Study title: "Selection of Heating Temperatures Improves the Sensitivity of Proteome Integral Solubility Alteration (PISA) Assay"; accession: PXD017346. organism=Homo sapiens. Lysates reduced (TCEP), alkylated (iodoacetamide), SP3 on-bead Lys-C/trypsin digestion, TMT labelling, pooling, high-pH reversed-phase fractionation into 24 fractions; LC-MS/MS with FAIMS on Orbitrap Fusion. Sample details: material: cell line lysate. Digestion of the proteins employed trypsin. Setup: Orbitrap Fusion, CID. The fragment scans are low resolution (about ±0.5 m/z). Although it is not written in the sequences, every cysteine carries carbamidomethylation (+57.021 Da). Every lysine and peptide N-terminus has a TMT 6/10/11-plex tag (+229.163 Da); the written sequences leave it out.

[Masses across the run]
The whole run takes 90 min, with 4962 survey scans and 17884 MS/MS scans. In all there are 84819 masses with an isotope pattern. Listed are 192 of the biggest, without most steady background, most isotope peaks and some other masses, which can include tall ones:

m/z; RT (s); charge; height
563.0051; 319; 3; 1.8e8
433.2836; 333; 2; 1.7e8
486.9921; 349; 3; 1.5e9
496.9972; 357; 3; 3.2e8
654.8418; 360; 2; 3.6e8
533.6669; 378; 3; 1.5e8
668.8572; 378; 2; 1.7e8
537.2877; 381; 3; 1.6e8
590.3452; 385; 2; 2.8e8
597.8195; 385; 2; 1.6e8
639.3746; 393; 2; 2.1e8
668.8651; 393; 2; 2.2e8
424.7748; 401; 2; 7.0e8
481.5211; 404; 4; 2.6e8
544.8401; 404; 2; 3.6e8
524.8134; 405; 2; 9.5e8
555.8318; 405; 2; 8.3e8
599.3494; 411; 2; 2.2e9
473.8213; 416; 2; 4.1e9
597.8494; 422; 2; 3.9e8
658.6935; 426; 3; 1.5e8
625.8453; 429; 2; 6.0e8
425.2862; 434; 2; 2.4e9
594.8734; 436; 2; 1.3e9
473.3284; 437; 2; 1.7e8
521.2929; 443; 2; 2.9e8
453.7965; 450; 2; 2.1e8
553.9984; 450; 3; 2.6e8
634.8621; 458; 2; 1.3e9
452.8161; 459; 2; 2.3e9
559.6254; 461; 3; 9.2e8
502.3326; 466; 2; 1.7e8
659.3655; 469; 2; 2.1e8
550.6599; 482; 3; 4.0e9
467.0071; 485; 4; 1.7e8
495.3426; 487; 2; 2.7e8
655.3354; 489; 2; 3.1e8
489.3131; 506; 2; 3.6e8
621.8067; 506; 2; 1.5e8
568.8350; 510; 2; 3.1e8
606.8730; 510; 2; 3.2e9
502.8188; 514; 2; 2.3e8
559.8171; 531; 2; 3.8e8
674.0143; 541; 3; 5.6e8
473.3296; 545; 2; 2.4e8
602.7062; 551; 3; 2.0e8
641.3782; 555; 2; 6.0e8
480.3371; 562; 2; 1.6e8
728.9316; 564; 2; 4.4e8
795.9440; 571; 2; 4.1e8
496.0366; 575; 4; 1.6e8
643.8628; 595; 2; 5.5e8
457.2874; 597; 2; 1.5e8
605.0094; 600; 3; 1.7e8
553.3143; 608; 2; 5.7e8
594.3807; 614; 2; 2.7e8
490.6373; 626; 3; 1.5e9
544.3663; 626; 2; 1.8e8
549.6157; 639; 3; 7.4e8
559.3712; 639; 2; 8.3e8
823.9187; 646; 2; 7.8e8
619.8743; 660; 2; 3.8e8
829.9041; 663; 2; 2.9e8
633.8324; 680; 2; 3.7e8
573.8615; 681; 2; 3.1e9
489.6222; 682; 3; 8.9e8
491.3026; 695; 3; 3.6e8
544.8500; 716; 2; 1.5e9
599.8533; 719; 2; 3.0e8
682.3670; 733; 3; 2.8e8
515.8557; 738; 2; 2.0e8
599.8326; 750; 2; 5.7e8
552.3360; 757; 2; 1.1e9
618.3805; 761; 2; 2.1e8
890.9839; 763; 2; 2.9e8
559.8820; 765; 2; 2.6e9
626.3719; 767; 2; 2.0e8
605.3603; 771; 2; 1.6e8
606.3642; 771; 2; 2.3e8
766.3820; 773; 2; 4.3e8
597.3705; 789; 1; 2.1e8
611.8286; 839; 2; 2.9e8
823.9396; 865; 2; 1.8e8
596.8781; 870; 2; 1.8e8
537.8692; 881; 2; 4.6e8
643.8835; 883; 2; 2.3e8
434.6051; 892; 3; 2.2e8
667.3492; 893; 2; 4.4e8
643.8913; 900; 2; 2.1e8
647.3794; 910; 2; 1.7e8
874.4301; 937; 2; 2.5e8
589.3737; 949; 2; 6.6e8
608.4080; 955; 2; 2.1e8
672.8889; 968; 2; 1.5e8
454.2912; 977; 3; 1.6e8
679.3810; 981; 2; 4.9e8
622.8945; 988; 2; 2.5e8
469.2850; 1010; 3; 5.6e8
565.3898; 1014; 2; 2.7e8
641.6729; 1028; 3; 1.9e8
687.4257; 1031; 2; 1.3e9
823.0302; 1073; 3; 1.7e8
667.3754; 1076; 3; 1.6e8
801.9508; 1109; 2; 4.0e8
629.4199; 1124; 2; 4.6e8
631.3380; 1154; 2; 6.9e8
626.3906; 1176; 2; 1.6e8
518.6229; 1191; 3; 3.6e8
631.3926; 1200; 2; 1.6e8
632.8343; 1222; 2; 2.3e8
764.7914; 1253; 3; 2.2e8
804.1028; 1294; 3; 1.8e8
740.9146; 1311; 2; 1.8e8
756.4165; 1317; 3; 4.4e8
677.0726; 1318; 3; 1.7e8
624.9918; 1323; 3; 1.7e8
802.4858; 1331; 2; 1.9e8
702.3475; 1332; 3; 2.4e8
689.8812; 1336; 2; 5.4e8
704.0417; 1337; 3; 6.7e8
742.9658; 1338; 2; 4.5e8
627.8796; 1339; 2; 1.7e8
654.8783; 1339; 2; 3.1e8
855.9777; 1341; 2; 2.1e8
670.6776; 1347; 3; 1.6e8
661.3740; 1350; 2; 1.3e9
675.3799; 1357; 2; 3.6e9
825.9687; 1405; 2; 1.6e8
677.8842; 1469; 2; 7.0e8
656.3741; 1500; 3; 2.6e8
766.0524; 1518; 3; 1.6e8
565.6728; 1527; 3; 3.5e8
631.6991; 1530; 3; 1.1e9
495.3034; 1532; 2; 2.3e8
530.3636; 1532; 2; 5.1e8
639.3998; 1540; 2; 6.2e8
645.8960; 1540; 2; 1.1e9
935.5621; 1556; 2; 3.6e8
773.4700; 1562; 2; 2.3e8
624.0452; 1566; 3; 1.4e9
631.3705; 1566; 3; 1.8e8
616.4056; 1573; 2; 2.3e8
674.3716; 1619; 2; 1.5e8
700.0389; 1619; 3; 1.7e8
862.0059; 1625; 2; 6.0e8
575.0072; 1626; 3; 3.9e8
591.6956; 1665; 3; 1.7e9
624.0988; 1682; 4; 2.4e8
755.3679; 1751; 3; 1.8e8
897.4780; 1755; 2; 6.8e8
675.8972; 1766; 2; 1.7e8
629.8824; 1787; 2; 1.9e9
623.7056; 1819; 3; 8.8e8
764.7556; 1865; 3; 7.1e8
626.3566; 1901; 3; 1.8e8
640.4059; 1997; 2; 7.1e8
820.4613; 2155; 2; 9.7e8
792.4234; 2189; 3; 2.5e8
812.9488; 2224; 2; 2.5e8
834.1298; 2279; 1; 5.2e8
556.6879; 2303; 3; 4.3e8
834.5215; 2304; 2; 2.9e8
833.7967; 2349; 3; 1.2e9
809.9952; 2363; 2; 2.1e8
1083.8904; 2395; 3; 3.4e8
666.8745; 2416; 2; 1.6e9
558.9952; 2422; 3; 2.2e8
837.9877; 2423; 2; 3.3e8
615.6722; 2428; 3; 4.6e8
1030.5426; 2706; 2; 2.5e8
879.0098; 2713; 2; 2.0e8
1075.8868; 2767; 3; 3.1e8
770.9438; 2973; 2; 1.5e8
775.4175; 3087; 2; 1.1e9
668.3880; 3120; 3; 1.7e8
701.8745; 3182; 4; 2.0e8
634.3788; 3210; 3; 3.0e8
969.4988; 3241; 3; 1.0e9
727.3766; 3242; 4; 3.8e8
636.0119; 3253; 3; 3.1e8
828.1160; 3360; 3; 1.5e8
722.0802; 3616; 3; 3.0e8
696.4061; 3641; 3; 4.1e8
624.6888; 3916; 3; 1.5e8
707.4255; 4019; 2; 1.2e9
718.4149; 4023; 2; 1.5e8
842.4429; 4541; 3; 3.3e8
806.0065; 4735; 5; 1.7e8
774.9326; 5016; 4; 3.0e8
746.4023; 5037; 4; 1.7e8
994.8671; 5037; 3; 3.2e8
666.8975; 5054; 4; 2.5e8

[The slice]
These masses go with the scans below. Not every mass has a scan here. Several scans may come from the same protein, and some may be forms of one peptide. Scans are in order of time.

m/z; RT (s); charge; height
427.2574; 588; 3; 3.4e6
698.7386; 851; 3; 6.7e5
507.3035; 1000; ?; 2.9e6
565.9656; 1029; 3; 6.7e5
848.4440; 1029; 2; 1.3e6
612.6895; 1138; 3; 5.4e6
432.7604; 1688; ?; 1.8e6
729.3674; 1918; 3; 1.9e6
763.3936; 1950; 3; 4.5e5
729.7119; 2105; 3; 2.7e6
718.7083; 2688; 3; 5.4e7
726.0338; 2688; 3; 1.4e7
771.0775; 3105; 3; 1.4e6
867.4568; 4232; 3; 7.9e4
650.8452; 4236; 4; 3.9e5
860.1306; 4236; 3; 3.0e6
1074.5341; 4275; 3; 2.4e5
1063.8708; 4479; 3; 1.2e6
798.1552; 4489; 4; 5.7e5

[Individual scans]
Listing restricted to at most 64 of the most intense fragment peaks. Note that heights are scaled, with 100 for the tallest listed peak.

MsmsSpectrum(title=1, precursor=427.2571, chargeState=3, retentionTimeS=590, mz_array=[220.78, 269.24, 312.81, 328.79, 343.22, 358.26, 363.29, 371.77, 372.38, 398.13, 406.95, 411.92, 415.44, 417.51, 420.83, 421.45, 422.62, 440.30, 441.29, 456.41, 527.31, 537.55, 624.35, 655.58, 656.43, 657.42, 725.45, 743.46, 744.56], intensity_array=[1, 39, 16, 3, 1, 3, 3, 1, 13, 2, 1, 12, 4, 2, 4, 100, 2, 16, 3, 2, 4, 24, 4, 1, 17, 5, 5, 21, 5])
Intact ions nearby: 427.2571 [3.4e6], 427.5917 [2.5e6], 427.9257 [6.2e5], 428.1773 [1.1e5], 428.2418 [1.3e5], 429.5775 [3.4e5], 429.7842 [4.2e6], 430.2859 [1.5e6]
Leading candidate: ILAESPPPAR
Confidence: confident
From: Tripartite motif-containing protein 72 (TRIM72, Q6ZMU5)
Annotated peaks: y5++ (269.24) | y6++ (312.81) | b4++ (328.79) | b5-H2O++ (363.29) | b5++ (372.38) | b6-H2O++ (411.92) | b6++ (420.83) | prec-H2O+++ (421.45) | y4 (440.30) | y4 13C (441.29) | b3 (527.31) | y6 (624.35) | b4 (656.43) | b4 13C (657.42) | b5-H2O (725.45) | b5 (743.46) | b5 13C (744.56)

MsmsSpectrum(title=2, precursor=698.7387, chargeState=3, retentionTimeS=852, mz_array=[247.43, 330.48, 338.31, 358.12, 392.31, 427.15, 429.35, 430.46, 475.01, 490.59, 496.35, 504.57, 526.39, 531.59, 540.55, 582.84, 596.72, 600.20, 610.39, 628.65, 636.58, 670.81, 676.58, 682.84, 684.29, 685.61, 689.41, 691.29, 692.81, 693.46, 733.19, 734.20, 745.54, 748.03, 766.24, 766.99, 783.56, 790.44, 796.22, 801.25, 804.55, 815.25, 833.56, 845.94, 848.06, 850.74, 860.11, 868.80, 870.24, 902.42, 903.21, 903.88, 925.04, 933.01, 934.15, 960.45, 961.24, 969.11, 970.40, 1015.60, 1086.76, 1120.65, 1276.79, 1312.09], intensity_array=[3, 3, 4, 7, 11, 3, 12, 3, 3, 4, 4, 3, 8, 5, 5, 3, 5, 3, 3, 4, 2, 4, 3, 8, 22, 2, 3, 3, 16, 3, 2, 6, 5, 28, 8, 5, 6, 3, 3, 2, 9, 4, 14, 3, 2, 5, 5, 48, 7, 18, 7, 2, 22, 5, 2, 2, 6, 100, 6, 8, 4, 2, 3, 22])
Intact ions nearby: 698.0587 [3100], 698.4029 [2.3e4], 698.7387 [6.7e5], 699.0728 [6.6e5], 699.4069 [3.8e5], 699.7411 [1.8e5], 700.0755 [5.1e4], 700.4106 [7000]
Leading candidate: QAPTRPQALSTNLQLAR
Confidence: confident
From: Tripartite motif-containing protein 72 (TRIM72, Q6ZMU5)
Annotated peaks: b5++ (392.31) | b2 (429.35) | b2 13C (430.46) | b3 (526.39) | b8++ (540.55) | b4-NH3 (610.39) | prec-H2O+++ (692.81) | b12++ (748.03) | b5 (783.56) | b13++ (804.55) | y15++ (833.56) | b14++ (868.80) | y8 (902.42) | b15++ (925.04) | y9 (1015.60) | y10 (1086.76) | y12 (1312.09)

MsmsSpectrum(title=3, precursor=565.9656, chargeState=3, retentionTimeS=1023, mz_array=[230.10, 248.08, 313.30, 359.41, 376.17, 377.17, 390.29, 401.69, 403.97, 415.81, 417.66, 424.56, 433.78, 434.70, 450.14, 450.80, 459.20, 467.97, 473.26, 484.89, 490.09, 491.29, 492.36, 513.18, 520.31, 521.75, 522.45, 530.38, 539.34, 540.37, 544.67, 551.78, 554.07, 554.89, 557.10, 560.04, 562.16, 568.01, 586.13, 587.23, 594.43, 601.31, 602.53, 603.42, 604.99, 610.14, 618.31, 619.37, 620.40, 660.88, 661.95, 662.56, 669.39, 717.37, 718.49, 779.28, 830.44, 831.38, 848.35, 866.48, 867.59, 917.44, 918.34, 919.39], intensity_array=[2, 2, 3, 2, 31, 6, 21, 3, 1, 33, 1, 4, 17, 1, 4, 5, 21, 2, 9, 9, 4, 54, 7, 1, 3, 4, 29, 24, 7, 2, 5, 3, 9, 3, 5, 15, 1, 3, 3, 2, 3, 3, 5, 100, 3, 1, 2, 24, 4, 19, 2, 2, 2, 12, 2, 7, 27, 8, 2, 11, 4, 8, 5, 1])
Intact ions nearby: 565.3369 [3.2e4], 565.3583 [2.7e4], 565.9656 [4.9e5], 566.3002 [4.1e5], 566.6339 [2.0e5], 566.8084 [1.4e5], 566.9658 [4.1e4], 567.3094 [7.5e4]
Leading candidate: DIQMISCGADK
Confidence: confident
From: WD repeat-containing protein 62 (WDR62, O43379)
Annotated peaks: y1 (376.17) | y1 13C (377.17) | y5++ (390.29) | b5++ (415.81) | y6++ (433.78) | b6++ (459.20) | y2-H2O (473.26) | y2 (491.29) | y2 13C (492.36) | b7-H2O++ (530.38) | b7++ (539.34) | prec-H2O+++ (560.04) | y4-H2O (601.31) | b9++ (603.42) | y4 (619.37) | y4 13C (620.40) | b10++ (660.88) | b4 (717.37) | b4 13C (718.49) | y5 (779.28) | b5 (830.44) | b5 13C (831.38) | y6 (866.48) | y6 13C (867.59) | b6 (917.44) | b6 13C (918.34)

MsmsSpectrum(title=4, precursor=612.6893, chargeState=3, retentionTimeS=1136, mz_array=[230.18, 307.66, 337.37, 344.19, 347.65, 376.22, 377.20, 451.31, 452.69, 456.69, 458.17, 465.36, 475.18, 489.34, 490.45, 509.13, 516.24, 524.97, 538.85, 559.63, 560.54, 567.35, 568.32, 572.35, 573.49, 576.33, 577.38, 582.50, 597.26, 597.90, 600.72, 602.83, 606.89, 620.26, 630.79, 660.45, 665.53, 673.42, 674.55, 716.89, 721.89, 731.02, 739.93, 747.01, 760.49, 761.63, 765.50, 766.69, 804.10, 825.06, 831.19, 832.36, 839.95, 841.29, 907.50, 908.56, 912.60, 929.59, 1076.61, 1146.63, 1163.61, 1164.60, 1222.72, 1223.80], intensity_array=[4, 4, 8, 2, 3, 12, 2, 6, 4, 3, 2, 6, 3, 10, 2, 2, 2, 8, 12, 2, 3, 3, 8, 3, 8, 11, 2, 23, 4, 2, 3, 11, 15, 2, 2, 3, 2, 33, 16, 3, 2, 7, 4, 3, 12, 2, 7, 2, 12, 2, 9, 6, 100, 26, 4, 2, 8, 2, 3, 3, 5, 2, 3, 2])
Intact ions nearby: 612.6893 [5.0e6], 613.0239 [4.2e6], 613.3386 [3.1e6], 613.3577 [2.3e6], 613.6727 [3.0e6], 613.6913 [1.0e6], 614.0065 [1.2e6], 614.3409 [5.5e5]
Leading candidate: NNRPAFFSPSLK
Confidence: confident
From: Uncharacterized protein KIAA0930 (KIAA0930, Q6ICG6)
Annotated peaks: b3++ (307.66) | y4++ (337.37) | b1 (344.19) | y1 (376.22) | y1 13C (377.20) | b2 (458.17) | b6++ (465.36) | y2 (489.34) | y2 13C (490.45) | b7++ (538.85) | y3 (576.33) | y3 13C (577.38) | b8++ (582.50) | b3-NH3 (597.26) | y9-H2O++ (602.83) | prec-H2O+++ (606.89) | b9++ (630.79) | y4 (673.42) | b11++ (731.02) | y11++ (747.01) | y5 (760.49) | y5 13C (761.63) | b5-NH3 (765.50) | b5-NH3 13C (766.69) | y6 (907.50) | y6 13C (908.56) | b6 (929.59) | b7 (1076.61) | b8 (1163.61) | b8 13C (1164.60) | y9 (1222.72) | y9 13C (1223.80)

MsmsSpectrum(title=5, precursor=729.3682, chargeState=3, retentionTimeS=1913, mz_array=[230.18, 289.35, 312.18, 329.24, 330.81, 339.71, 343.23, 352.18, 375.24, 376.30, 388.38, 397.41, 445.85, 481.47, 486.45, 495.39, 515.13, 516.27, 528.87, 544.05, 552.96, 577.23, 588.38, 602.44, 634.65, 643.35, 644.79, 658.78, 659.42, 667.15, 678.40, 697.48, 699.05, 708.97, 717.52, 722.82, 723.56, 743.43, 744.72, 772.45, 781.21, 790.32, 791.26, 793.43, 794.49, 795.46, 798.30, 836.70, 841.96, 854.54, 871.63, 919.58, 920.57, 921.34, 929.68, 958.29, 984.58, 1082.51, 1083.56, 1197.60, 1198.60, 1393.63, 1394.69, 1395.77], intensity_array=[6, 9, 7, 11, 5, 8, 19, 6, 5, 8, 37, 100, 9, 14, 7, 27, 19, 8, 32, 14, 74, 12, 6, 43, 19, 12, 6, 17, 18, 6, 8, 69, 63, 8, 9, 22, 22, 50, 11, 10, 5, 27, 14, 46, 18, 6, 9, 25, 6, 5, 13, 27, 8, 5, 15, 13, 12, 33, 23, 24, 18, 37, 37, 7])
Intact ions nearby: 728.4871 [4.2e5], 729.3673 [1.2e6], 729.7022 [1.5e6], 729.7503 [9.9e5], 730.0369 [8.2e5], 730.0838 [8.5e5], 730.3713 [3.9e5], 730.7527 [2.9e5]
Leading candidate: IPHTDPVDYEFQWGPR
Confidence: confident
From: Non-structural maintenance of chromosomes element 3 homolog (NSMCE3, Q96MG7)
Annotated peaks: b3++ (289.35) | y3-NH3 (312.18) | y3 (329.24) | b4++ (339.71) | b1 (343.23) | b5++ (397.41) | b6++ (445.85) | b7++ (495.39) | y4 (515.13) | y4 13C (516.27) | b8-H2O++ (544.05) | b8++ (552.96) | b3 or y14-H2O+++ (577.23) | b9++ (634.65) | y5 (643.35) | b4 (678.40) | y11++ (697.48) | b10++ (699.05) | prec-H2O+++ (723.56) | b11++ or y6-H2O (772.45) | y6 (790.32) | y6 13C (791.26) | b5 (793.43) | b5 13C (794.49) | b12++ (836.70) | y7 (919.58) | b13++ (929.68) | b14++ (958.29) | y8 (1082.51) | y8 13C (1083.56) | y9 (1197.60) | y9 13C (1198.60) | y11 (1393.63) | y11 13C (1394.69)

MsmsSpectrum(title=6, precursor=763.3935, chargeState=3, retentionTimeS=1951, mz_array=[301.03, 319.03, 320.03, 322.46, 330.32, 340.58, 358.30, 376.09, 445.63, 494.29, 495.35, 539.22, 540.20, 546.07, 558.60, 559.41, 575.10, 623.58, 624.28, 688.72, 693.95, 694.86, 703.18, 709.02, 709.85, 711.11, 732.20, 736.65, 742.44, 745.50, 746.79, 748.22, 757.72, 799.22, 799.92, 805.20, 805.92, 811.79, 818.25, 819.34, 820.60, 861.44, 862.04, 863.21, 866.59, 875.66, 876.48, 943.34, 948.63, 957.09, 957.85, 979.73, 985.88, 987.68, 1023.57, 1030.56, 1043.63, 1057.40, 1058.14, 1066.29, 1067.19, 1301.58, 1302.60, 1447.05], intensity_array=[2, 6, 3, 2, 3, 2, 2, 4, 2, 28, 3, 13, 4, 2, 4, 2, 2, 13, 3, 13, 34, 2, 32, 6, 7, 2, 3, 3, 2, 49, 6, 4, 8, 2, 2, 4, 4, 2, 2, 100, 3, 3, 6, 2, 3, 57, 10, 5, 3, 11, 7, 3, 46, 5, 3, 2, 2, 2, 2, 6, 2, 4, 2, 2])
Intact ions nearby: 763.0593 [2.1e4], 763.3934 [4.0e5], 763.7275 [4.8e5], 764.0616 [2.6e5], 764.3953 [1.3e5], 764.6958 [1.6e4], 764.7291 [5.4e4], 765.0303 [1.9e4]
Leading candidate: TKPSDEEMLFIYGHY
Confidence: confident
From: Acyl-CoA-binding protein (DBI, P07108)
Annotated peaks: y2 (319.03) | y3 (376.09) | b5++ (494.29) | y4 (539.22) | y4 13C (540.20) | b7++ (623.58) | b8++ or b2 (688.72) | b14+++ (703.18) | y11++ (709.02) | b9++ (745.50) | b10++ (819.34) | b11++ (875.66) | b12++ (957.09) | y14++ (979.73) | b13++ (985.88) | b5 (987.68) | y8 (1043.63) | y10 (1301.58) | y10 13C (1302.60)

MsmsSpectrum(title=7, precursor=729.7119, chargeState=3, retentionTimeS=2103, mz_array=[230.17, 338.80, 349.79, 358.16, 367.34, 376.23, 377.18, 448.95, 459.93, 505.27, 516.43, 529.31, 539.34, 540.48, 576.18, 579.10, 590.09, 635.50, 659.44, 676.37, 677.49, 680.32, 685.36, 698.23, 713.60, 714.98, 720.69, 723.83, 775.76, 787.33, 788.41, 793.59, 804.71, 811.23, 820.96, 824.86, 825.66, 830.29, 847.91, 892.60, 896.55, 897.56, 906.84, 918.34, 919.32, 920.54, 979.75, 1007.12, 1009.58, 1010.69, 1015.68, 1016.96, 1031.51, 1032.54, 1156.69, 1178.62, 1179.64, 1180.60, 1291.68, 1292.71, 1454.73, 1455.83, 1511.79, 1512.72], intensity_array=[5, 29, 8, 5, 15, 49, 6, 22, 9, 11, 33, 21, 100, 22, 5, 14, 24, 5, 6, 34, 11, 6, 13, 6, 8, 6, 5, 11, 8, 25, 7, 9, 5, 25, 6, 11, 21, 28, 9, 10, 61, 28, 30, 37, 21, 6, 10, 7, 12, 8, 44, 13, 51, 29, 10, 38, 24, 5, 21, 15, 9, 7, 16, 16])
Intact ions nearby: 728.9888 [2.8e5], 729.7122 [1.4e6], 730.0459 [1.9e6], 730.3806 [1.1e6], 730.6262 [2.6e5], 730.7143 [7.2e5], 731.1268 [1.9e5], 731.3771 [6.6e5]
Leading candidate: PSDEEMLFIYGHYK
Confidence: confident
From: Acyl-CoA-binding protein (DBI, P07108)
Annotated peaks: y3++ (338.80) | y4++ (367.34) | y1 (376.23) | y1 13C (377.18) | y5++ (448.95) | b6++ (459.93) | b7++ (516.43) | b3 (529.31) | y2 (539.34) | y2 13C (540.48) | y7++ (579.10) | b8++ (590.09) | y8++ (635.50) | y3-NH3 (659.44) | y3 (676.37) | y3 13C (677.49) | prec-H2O+++ (723.83) | b5 (787.33) | b5 13C (788.41) | y11-H2O++ (820.96) | b12++ (824.86) | y11++ (830.29) | y5 (896.55) | y5 13C (897.56) | b13++ (906.84) | b6 (918.34) | b6 13C (919.32) | y6 (1009.58) | y6 13C (1010.69) | b7 (1031.51) | b7 13C (1032.54) | y7 (1156.69) | b8 (1178.62) | b8 13C (1179.64) | b9 (1291.68) | b9 13C (1292.71) | b10 (1454.73) | b10 13C (1455.83) | b11 (1511.79) | b11 13C (1512.72)

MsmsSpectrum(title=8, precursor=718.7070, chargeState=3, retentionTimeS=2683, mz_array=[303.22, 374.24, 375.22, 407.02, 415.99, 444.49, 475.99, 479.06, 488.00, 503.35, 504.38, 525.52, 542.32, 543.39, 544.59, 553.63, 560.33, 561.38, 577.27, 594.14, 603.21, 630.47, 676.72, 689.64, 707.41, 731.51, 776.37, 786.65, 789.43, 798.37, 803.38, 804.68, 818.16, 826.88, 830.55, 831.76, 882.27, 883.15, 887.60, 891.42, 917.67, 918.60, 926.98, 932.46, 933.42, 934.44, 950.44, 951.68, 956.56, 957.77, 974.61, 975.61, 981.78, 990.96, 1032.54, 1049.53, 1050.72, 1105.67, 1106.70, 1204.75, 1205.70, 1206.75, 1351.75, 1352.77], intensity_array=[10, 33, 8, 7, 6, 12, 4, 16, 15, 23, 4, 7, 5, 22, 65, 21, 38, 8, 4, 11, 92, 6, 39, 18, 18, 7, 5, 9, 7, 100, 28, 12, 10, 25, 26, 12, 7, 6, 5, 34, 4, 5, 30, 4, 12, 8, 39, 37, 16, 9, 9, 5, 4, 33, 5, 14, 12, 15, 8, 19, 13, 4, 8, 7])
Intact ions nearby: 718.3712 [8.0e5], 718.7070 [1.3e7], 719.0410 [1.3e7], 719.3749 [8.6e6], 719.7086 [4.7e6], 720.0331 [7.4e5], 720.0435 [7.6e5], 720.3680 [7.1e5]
Leading candidate: TLVSTVGSMVFNEGEAQR
Confidence: confident
From: Ribosome-binding protein 1 (RRBP1, Q9P2E9)
Annotated peaks: y2 (303.22) | y3 (374.24) | y3 13C (375.22) | b7++ or b2 (444.49) | y8++ (475.99) | b8++ (488.00) | y4 (503.35) | y4 13C (504.38) | y5-H2O (542.32) | b3 (543.39) | b9-H2O++ (544.59) | b9++ (553.63) | y5 (560.33) | y5 13C (561.38) | b10-H2O++ (594.14) | b10++ (603.21) | b4 (630.47) | b11++ (676.72) | b5 (731.51) | b13++ (798.37) | y7 (803.38) | b14++ (826.88) | b6 (830.55) | b7 (887.60) | b15++ (891.42) | b16-H2O++ (917.67) | y8-H2O (932.46) | y8-NH3 (933.42) | y8-NH3 13C (934.44) | y8 (950.44) | b8-H2O (956.56) | b8 (974.61) | b8 13C (975.61) | b17++ (990.96) | y9-NH3 (1032.54) | y9 (1049.53) | b9 (1105.67) | b9 13C (1106.70) | b10 (1204.75) | b10 13C (1205.70) | b11 (1351.75) | b11 13C (1352.77)

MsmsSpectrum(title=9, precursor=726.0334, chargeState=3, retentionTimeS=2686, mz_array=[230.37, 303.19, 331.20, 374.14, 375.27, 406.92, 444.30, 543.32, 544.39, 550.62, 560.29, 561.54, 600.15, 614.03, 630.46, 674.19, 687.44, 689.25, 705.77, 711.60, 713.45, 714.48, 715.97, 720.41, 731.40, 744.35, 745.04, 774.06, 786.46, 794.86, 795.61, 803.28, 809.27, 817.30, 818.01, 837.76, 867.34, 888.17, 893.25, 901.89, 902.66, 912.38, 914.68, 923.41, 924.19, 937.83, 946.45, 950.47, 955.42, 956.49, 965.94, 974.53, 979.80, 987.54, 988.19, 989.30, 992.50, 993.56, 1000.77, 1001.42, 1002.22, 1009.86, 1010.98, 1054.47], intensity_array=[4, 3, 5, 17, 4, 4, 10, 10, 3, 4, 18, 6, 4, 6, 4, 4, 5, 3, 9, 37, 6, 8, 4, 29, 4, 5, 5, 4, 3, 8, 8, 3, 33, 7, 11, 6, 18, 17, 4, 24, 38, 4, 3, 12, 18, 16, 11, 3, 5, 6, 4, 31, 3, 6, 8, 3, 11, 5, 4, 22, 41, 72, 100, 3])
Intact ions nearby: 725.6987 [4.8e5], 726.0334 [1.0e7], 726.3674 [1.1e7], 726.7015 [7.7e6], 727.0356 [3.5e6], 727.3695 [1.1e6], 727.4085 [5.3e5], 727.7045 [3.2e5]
Leading candidate: no peptide assigned

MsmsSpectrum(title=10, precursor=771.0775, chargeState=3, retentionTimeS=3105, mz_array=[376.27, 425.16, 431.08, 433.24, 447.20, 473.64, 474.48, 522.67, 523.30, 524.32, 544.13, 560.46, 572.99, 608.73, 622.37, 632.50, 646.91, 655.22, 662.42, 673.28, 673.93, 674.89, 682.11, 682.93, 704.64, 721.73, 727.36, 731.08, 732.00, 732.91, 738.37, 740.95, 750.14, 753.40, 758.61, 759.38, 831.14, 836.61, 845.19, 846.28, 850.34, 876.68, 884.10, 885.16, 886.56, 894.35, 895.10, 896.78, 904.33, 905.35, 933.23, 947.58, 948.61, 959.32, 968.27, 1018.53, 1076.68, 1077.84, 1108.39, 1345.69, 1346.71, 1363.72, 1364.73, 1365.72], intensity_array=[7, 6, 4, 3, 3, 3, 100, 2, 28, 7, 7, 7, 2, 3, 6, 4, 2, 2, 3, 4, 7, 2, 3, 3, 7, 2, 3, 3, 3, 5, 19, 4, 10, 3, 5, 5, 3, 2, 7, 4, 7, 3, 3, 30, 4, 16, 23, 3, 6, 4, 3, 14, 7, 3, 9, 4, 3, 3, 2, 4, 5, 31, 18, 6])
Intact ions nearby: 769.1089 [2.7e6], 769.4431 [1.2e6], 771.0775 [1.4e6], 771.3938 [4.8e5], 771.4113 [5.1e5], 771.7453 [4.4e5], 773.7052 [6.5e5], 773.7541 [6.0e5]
Leading candidate: FEGVELNTDEPPMVFK with an M+1 precursor
Confidence: fairly confident
From: Ubiquitin carboxyl-terminal hydrolase 14 (USP14, P54578)
Annotated peaks: y1 (376.27) | y6++ (474.48) | y2 (523.30) | y2 13C (524.32) | y3 (622.37) | y9++ (646.91) | b4 (662.42) | y4 (753.40) | y5 (850.34) | b14-H2O++ (885.16) | b14++ (894.35) | b6 (904.33) | b6 13C (905.35) | y6 (947.58) | y6 13C (948.61) | b15++ (968.27) | b7 (1018.53) | y7 (1076.68) | b10 (1363.72) | b10 13C (1364.73)

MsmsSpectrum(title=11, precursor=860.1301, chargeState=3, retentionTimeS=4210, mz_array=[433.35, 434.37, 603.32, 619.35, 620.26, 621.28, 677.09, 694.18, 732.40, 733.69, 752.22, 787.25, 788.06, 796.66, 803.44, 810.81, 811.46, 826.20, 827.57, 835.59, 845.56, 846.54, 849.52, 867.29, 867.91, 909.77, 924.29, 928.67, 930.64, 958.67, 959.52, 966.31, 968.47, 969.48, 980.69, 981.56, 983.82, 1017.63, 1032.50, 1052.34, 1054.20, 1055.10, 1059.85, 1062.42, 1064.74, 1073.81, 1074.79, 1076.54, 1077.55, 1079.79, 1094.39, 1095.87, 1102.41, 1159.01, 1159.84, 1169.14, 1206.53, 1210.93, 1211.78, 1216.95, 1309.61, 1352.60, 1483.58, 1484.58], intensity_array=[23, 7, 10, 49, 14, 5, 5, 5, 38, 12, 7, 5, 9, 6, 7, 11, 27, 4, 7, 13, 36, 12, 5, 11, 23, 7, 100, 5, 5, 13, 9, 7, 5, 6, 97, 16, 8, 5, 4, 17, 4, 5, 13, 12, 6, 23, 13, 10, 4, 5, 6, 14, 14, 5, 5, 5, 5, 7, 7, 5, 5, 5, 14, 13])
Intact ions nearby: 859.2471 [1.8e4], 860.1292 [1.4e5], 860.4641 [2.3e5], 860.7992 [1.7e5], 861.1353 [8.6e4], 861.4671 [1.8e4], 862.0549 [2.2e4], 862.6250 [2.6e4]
Leading candidate: NTTTSVQDEFMHLLLWGK
Confidence: confident
From: Anaphase-promoting complex subunit 4 (ANAPC4, Q9UJX5)
Annotated peaks: y2 (433.35) | y2 13C (434.37) | b9++ (603.32) | y3 (619.35) | y3 13C (620.26) | b10++ (677.09) | y4 (732.40) | y10++ (752.22) | b12++ (810.81) | y5-H2O (827.57) | y5 (845.56) | y5 13C (846.54) | b13++ (867.91) | b14++ (924.29) | y6 (958.67) | y6 13C (959.52) | b15++ (980.69) | b16++ (1073.81) | b8 (1076.54) | b8 13C (1077.55) | y7 (1095.87) | b17++ (1102.41) | b10 (1352.60) | b11 (1483.58) | b11 13C (1484.58)

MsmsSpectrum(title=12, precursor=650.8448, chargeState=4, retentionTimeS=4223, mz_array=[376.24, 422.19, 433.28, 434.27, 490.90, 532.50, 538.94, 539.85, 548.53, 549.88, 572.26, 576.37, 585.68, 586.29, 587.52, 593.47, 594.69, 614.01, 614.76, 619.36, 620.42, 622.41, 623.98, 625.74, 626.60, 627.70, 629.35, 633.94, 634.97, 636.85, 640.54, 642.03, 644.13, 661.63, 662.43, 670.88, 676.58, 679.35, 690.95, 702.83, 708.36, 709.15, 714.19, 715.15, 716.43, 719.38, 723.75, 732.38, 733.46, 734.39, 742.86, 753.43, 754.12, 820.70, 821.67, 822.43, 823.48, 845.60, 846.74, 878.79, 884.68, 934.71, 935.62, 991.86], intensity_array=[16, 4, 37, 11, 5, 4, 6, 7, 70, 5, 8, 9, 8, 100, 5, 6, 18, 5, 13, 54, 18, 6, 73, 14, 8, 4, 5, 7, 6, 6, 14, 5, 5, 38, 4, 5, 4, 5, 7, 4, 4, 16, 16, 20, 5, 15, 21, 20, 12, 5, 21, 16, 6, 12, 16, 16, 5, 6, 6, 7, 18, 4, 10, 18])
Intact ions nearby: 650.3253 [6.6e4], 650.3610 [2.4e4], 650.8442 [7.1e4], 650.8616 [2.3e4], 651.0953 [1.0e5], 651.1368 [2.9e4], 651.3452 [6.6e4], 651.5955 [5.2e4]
Against scan 11, the neutral mass is about 21.98 Da heavier. Shared peaks include that scan's y2, y3, y4 and y5. Moved by the same mass, divided by the ion's charge: that scan's b9++ to 614.76, b15++ to 991.86.
Leading candidate: NTTTSVQDEFMHLLLWGK + a sodium ion in place of a proton (+21.982 Da) (site open)
Confidence: fairly confident
From: Anaphase-promoting complex subunit 4 (ANAPC4, Q9UJX5)
Annotated peaks: y1 (376.24) | y2 (433.28) | y2 13C (434.27) | y7++ (548.53) | b9++ (614.76) | y3 (619.36) | y3 13C (620.42) | b4-H2O (629.35) | b5-H2O (716.43) | y4 (732.38) | y4 13C (733.46) | b11++ or y17+++ (753.43) | y11++ (820.70) | y5 (845.60) | y12++ (884.68) | b15++ (991.86)

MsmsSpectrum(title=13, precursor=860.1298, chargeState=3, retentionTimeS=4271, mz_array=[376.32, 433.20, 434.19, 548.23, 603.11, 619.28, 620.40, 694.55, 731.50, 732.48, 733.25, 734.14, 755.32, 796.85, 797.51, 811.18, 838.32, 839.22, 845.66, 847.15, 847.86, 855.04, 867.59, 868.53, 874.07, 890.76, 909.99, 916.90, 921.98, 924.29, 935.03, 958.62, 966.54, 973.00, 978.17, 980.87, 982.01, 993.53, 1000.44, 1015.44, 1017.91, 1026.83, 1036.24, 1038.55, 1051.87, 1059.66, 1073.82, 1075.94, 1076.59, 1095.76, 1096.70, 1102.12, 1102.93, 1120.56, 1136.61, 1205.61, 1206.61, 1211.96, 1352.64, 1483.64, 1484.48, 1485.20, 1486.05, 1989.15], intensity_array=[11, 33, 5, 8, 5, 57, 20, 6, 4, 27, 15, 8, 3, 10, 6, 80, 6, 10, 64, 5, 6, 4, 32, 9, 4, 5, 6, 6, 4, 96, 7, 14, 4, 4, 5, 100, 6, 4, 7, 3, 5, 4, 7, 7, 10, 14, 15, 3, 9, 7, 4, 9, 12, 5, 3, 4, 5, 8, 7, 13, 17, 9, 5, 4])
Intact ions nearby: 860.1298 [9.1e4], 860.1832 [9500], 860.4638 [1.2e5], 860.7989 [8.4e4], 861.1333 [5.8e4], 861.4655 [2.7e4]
Same precursor as scan 11. The peaks in common include that scan's b16++, b17++, y2, y3, y4, y5, y6 and y7.
Leading candidate: NTTTSVQDEFMHLLLWGK
Confidence: confident
From: Anaphase-promoting complex subunit 4 (ANAPC4, Q9UJX5)
Annotated peaks: y1 (376.32) | y2 (433.20) | y2 13C (434.19) | y7++ (548.23) | y3 (619.28) | y3 13C (620.40) | y4 (732.48) | b12++ (811.18) | y5 (845.66) | b13++ (867.59) | b14++ (924.29) | y6 (958.62) | y14++ (966.54) | b15++ (980.87) | b16++ (1073.82) | b8 (1076.59) | y7 (1095.76) | y7 13C (1096.70) | b17++ (1102.12) | b9 (1205.61) | b10 (1352.64) | b11 (1483.64)

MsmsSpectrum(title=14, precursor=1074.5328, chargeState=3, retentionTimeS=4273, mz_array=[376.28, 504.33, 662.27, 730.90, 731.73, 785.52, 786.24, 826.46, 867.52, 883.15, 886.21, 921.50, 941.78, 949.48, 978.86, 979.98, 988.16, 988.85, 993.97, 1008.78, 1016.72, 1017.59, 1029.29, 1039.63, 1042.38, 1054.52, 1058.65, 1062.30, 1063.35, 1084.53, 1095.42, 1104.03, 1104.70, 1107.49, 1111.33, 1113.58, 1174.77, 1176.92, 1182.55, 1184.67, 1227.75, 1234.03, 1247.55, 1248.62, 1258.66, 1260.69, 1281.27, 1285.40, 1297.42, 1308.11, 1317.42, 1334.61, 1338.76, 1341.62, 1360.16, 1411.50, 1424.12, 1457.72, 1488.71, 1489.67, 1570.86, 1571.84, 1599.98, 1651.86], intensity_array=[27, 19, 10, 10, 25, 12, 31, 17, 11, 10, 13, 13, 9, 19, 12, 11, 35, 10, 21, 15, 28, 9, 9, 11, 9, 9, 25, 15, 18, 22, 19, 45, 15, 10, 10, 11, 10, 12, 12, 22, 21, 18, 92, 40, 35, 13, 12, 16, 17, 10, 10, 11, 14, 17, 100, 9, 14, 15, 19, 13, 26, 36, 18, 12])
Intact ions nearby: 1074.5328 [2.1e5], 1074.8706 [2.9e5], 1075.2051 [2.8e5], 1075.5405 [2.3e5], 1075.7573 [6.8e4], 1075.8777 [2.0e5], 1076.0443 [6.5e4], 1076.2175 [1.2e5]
Leading candidate: FDAVSGDYYPIIYFNDYW[Dioxidation]NLQK
Confidence: fairly confident
From: Putative lipid scramblase CLPTM1 (CLPTM1, O96005)
Annotated peaks: y1 (376.28) | y2 (504.33) | b12++ (786.24) | y10++ (826.46) | b13++ (867.52) | y11++ (883.15) | b7 (921.50) | y5 (949.48) | y13++ (988.16) | b8 (1084.53) | y7 (1227.75) | b9 (1247.55) | b9 13C (1248.62) | y8 (1341.62) | b21++ (1424.12) | b11 (1457.72) | y9 (1488.71) | y9 13C (1489.67) | b12 (1570.86) | y10 (1651.86)

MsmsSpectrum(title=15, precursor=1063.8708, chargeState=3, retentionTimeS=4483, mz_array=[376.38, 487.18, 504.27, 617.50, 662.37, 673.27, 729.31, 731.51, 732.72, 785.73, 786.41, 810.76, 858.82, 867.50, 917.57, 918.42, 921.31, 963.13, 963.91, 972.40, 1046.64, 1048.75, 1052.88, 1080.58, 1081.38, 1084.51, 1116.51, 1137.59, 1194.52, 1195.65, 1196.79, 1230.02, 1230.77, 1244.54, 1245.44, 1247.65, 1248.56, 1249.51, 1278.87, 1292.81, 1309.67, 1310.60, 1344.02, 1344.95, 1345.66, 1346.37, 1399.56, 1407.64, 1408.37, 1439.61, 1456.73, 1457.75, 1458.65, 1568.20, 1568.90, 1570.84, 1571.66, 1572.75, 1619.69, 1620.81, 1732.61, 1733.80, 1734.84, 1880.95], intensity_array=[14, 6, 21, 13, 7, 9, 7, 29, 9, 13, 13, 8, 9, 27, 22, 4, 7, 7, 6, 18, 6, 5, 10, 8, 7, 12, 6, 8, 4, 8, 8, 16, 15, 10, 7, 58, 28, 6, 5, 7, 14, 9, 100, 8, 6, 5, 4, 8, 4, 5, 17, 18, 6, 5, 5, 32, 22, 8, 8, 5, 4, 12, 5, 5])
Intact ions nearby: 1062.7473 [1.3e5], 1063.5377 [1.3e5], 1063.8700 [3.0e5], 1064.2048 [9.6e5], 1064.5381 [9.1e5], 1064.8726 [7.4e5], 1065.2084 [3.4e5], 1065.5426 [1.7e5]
Relative to scan 14, this peptide measures about 31.99 Da lighter. Shared peaks include that scan's b8, b9, b11, b12, y1 and y2. Moved by the same mass, divided by the ion's charge: that scan's y5 to 917.57, y7 to 1195.65, y8 to 1309.67, y9 to 1456.73, y10++ to 810.76.
Leading candidate: FDAVSGDYYPIIYFNDYWNLQK
Confidence: confident
From: Putative lipid scramblase CLPTM1 (CLPTM1, O96005)
Annotated peaks: y1 (376.38) | y2 (504.27) | y3 (617.50) | b4 (662.37) | y4 (731.51) | b12++ (785.73) | y10++ (810.76) | y5 (917.57) | y5 13C (918.42) | y13-H2O++ (963.13) | y13++ (972.40) | b16-H2O++ (1046.64) | y6 (1080.58) | y6 13C (1081.38) | b8 (1084.51) | y7 (1195.65) | y7 13C (1196.79) | b18++ (1230.02) | b9 (1247.65) | b9 13C (1248.56) | y8 (1309.67) | y8 13C (1310.60) | b20++ (1344.02) | b21++ or y21++ (1407.64) | y9 (1456.73) | b11 (1457.75) | b11 13C (1458.65) | b12 (1570.84) | b12 13C (1571.66) | b13 (1733.80) | b13 13C (1734.84) | b14 (1880.95)

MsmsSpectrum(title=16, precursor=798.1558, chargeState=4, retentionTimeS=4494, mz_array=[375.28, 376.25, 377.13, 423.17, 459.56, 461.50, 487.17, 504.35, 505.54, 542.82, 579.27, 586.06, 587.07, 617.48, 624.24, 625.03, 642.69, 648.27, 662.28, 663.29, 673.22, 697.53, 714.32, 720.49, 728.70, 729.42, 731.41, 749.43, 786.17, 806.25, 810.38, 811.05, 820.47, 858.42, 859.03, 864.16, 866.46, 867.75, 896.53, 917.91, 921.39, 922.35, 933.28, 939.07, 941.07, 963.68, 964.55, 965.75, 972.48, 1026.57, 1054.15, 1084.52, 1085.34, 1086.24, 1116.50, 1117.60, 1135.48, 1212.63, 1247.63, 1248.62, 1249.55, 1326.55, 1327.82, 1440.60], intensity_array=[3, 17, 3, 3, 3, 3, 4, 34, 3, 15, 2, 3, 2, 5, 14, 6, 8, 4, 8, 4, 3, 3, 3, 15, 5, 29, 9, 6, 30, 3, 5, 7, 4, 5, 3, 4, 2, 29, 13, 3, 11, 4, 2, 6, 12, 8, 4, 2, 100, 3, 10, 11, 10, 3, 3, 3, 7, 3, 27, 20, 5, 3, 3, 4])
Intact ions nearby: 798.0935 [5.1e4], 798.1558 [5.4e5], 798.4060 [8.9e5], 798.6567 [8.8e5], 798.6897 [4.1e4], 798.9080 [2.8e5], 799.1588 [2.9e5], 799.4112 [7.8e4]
The same neutral mass as scan 15, at another charge and at about the same time. The peaks in common include that scan's b9, b12++, y1, y2, y3, y4, y10++ and y13++.
Leading candidate: FDAVSGDYYPIIYFNDYWNLQK
Confidence: confident
From: Putative lipid scramblase CLPTM1 (CLPTM1, O96005)
Annotated peaks: y1 (376.25) | y2 (504.35) | y2 13C (505.54) | b8++ (542.82) | y3 (617.48) | b9++ (624.24) | b4 (662.28) | b4 13C (663.29) | b11-H2O++ (720.49) | b11++ (729.42) | y4 (731.41) | b5 (749.43) | b12++ (786.17) | b6 (806.25) | y10++ (810.38) | b13++ (867.75) | b7 (921.39) | b7 13C (922.35) | b14++ (941.07) | y13++ (972.48) | b8 (1084.52) | b9 (1247.63) | b9 13C (1248.62) | b10-H2O (1326.55)

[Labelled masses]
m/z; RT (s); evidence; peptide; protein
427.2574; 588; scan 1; ILAESPPPAR; TRIM72
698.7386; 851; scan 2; QAPTRPQALSTNLQLAR; TRIM72
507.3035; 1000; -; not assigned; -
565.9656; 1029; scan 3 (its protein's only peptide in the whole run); DIQMISCGADK; WDR62 (rests on one peptide)
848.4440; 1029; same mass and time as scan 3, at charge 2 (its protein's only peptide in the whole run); DIQMISCGADK; WDR62 (rests on one peptide)
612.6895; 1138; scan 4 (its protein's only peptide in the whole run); NNRPAFFSPSLK; KIAA0930 (rests on one peptide)
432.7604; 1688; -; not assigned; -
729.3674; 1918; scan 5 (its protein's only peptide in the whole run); IPHTDPVDYEFQWGPR; NSMCE3 (rests on one peptide)
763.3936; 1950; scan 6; TKPSDEEMLFIYGHY; DBI
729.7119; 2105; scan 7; PSDEEMLFIYGHYK; DBI
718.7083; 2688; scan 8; TLVSTVGSMVFNEGEAQR; RRBP1
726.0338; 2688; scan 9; not assigned; -
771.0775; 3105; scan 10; FEGVELNTDEPPMVFK with an M+1 precursor; USP14
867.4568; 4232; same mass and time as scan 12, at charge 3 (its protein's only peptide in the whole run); NTTTSVQDEFMHLLLWGK with a sodium ion in place of a proton (+21.982 Da); the site is not settled; ANAPC4 (rests on one peptide)
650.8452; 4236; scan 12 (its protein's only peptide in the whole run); NTTTSVQDEFMHLLLWGK with a sodium ion in place of a proton (+21.982 Da); the site is not settled; ANAPC4 (rests on one peptide)
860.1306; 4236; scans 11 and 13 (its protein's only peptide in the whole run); NTTTSVQDEFMHLLLWGK; ANAPC4 (rests on one peptide)
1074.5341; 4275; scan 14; FDAVSGDYYPIIYFNDYW[Dioxidation]NLQK; CLPTM1
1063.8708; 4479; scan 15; FDAVSGDYYPIIYFNDYWNLQK; CLPTM1
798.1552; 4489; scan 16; FDAVSGDYYPIIYFNDYWNLQK; CLPTM1

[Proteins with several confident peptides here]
- Scans 1 and 2: 2 peptides of Tripartite motif-containing protein 72 (TRIM72, Q6ZMU5). These scans cover residues 57-73 and 251-260 of its 477 residues.
- Scans 6 and 7: 2 peptides of Acyl-CoA-binding protein (DBI, P07108). These scans cover residues 18-33 of its 87 residues.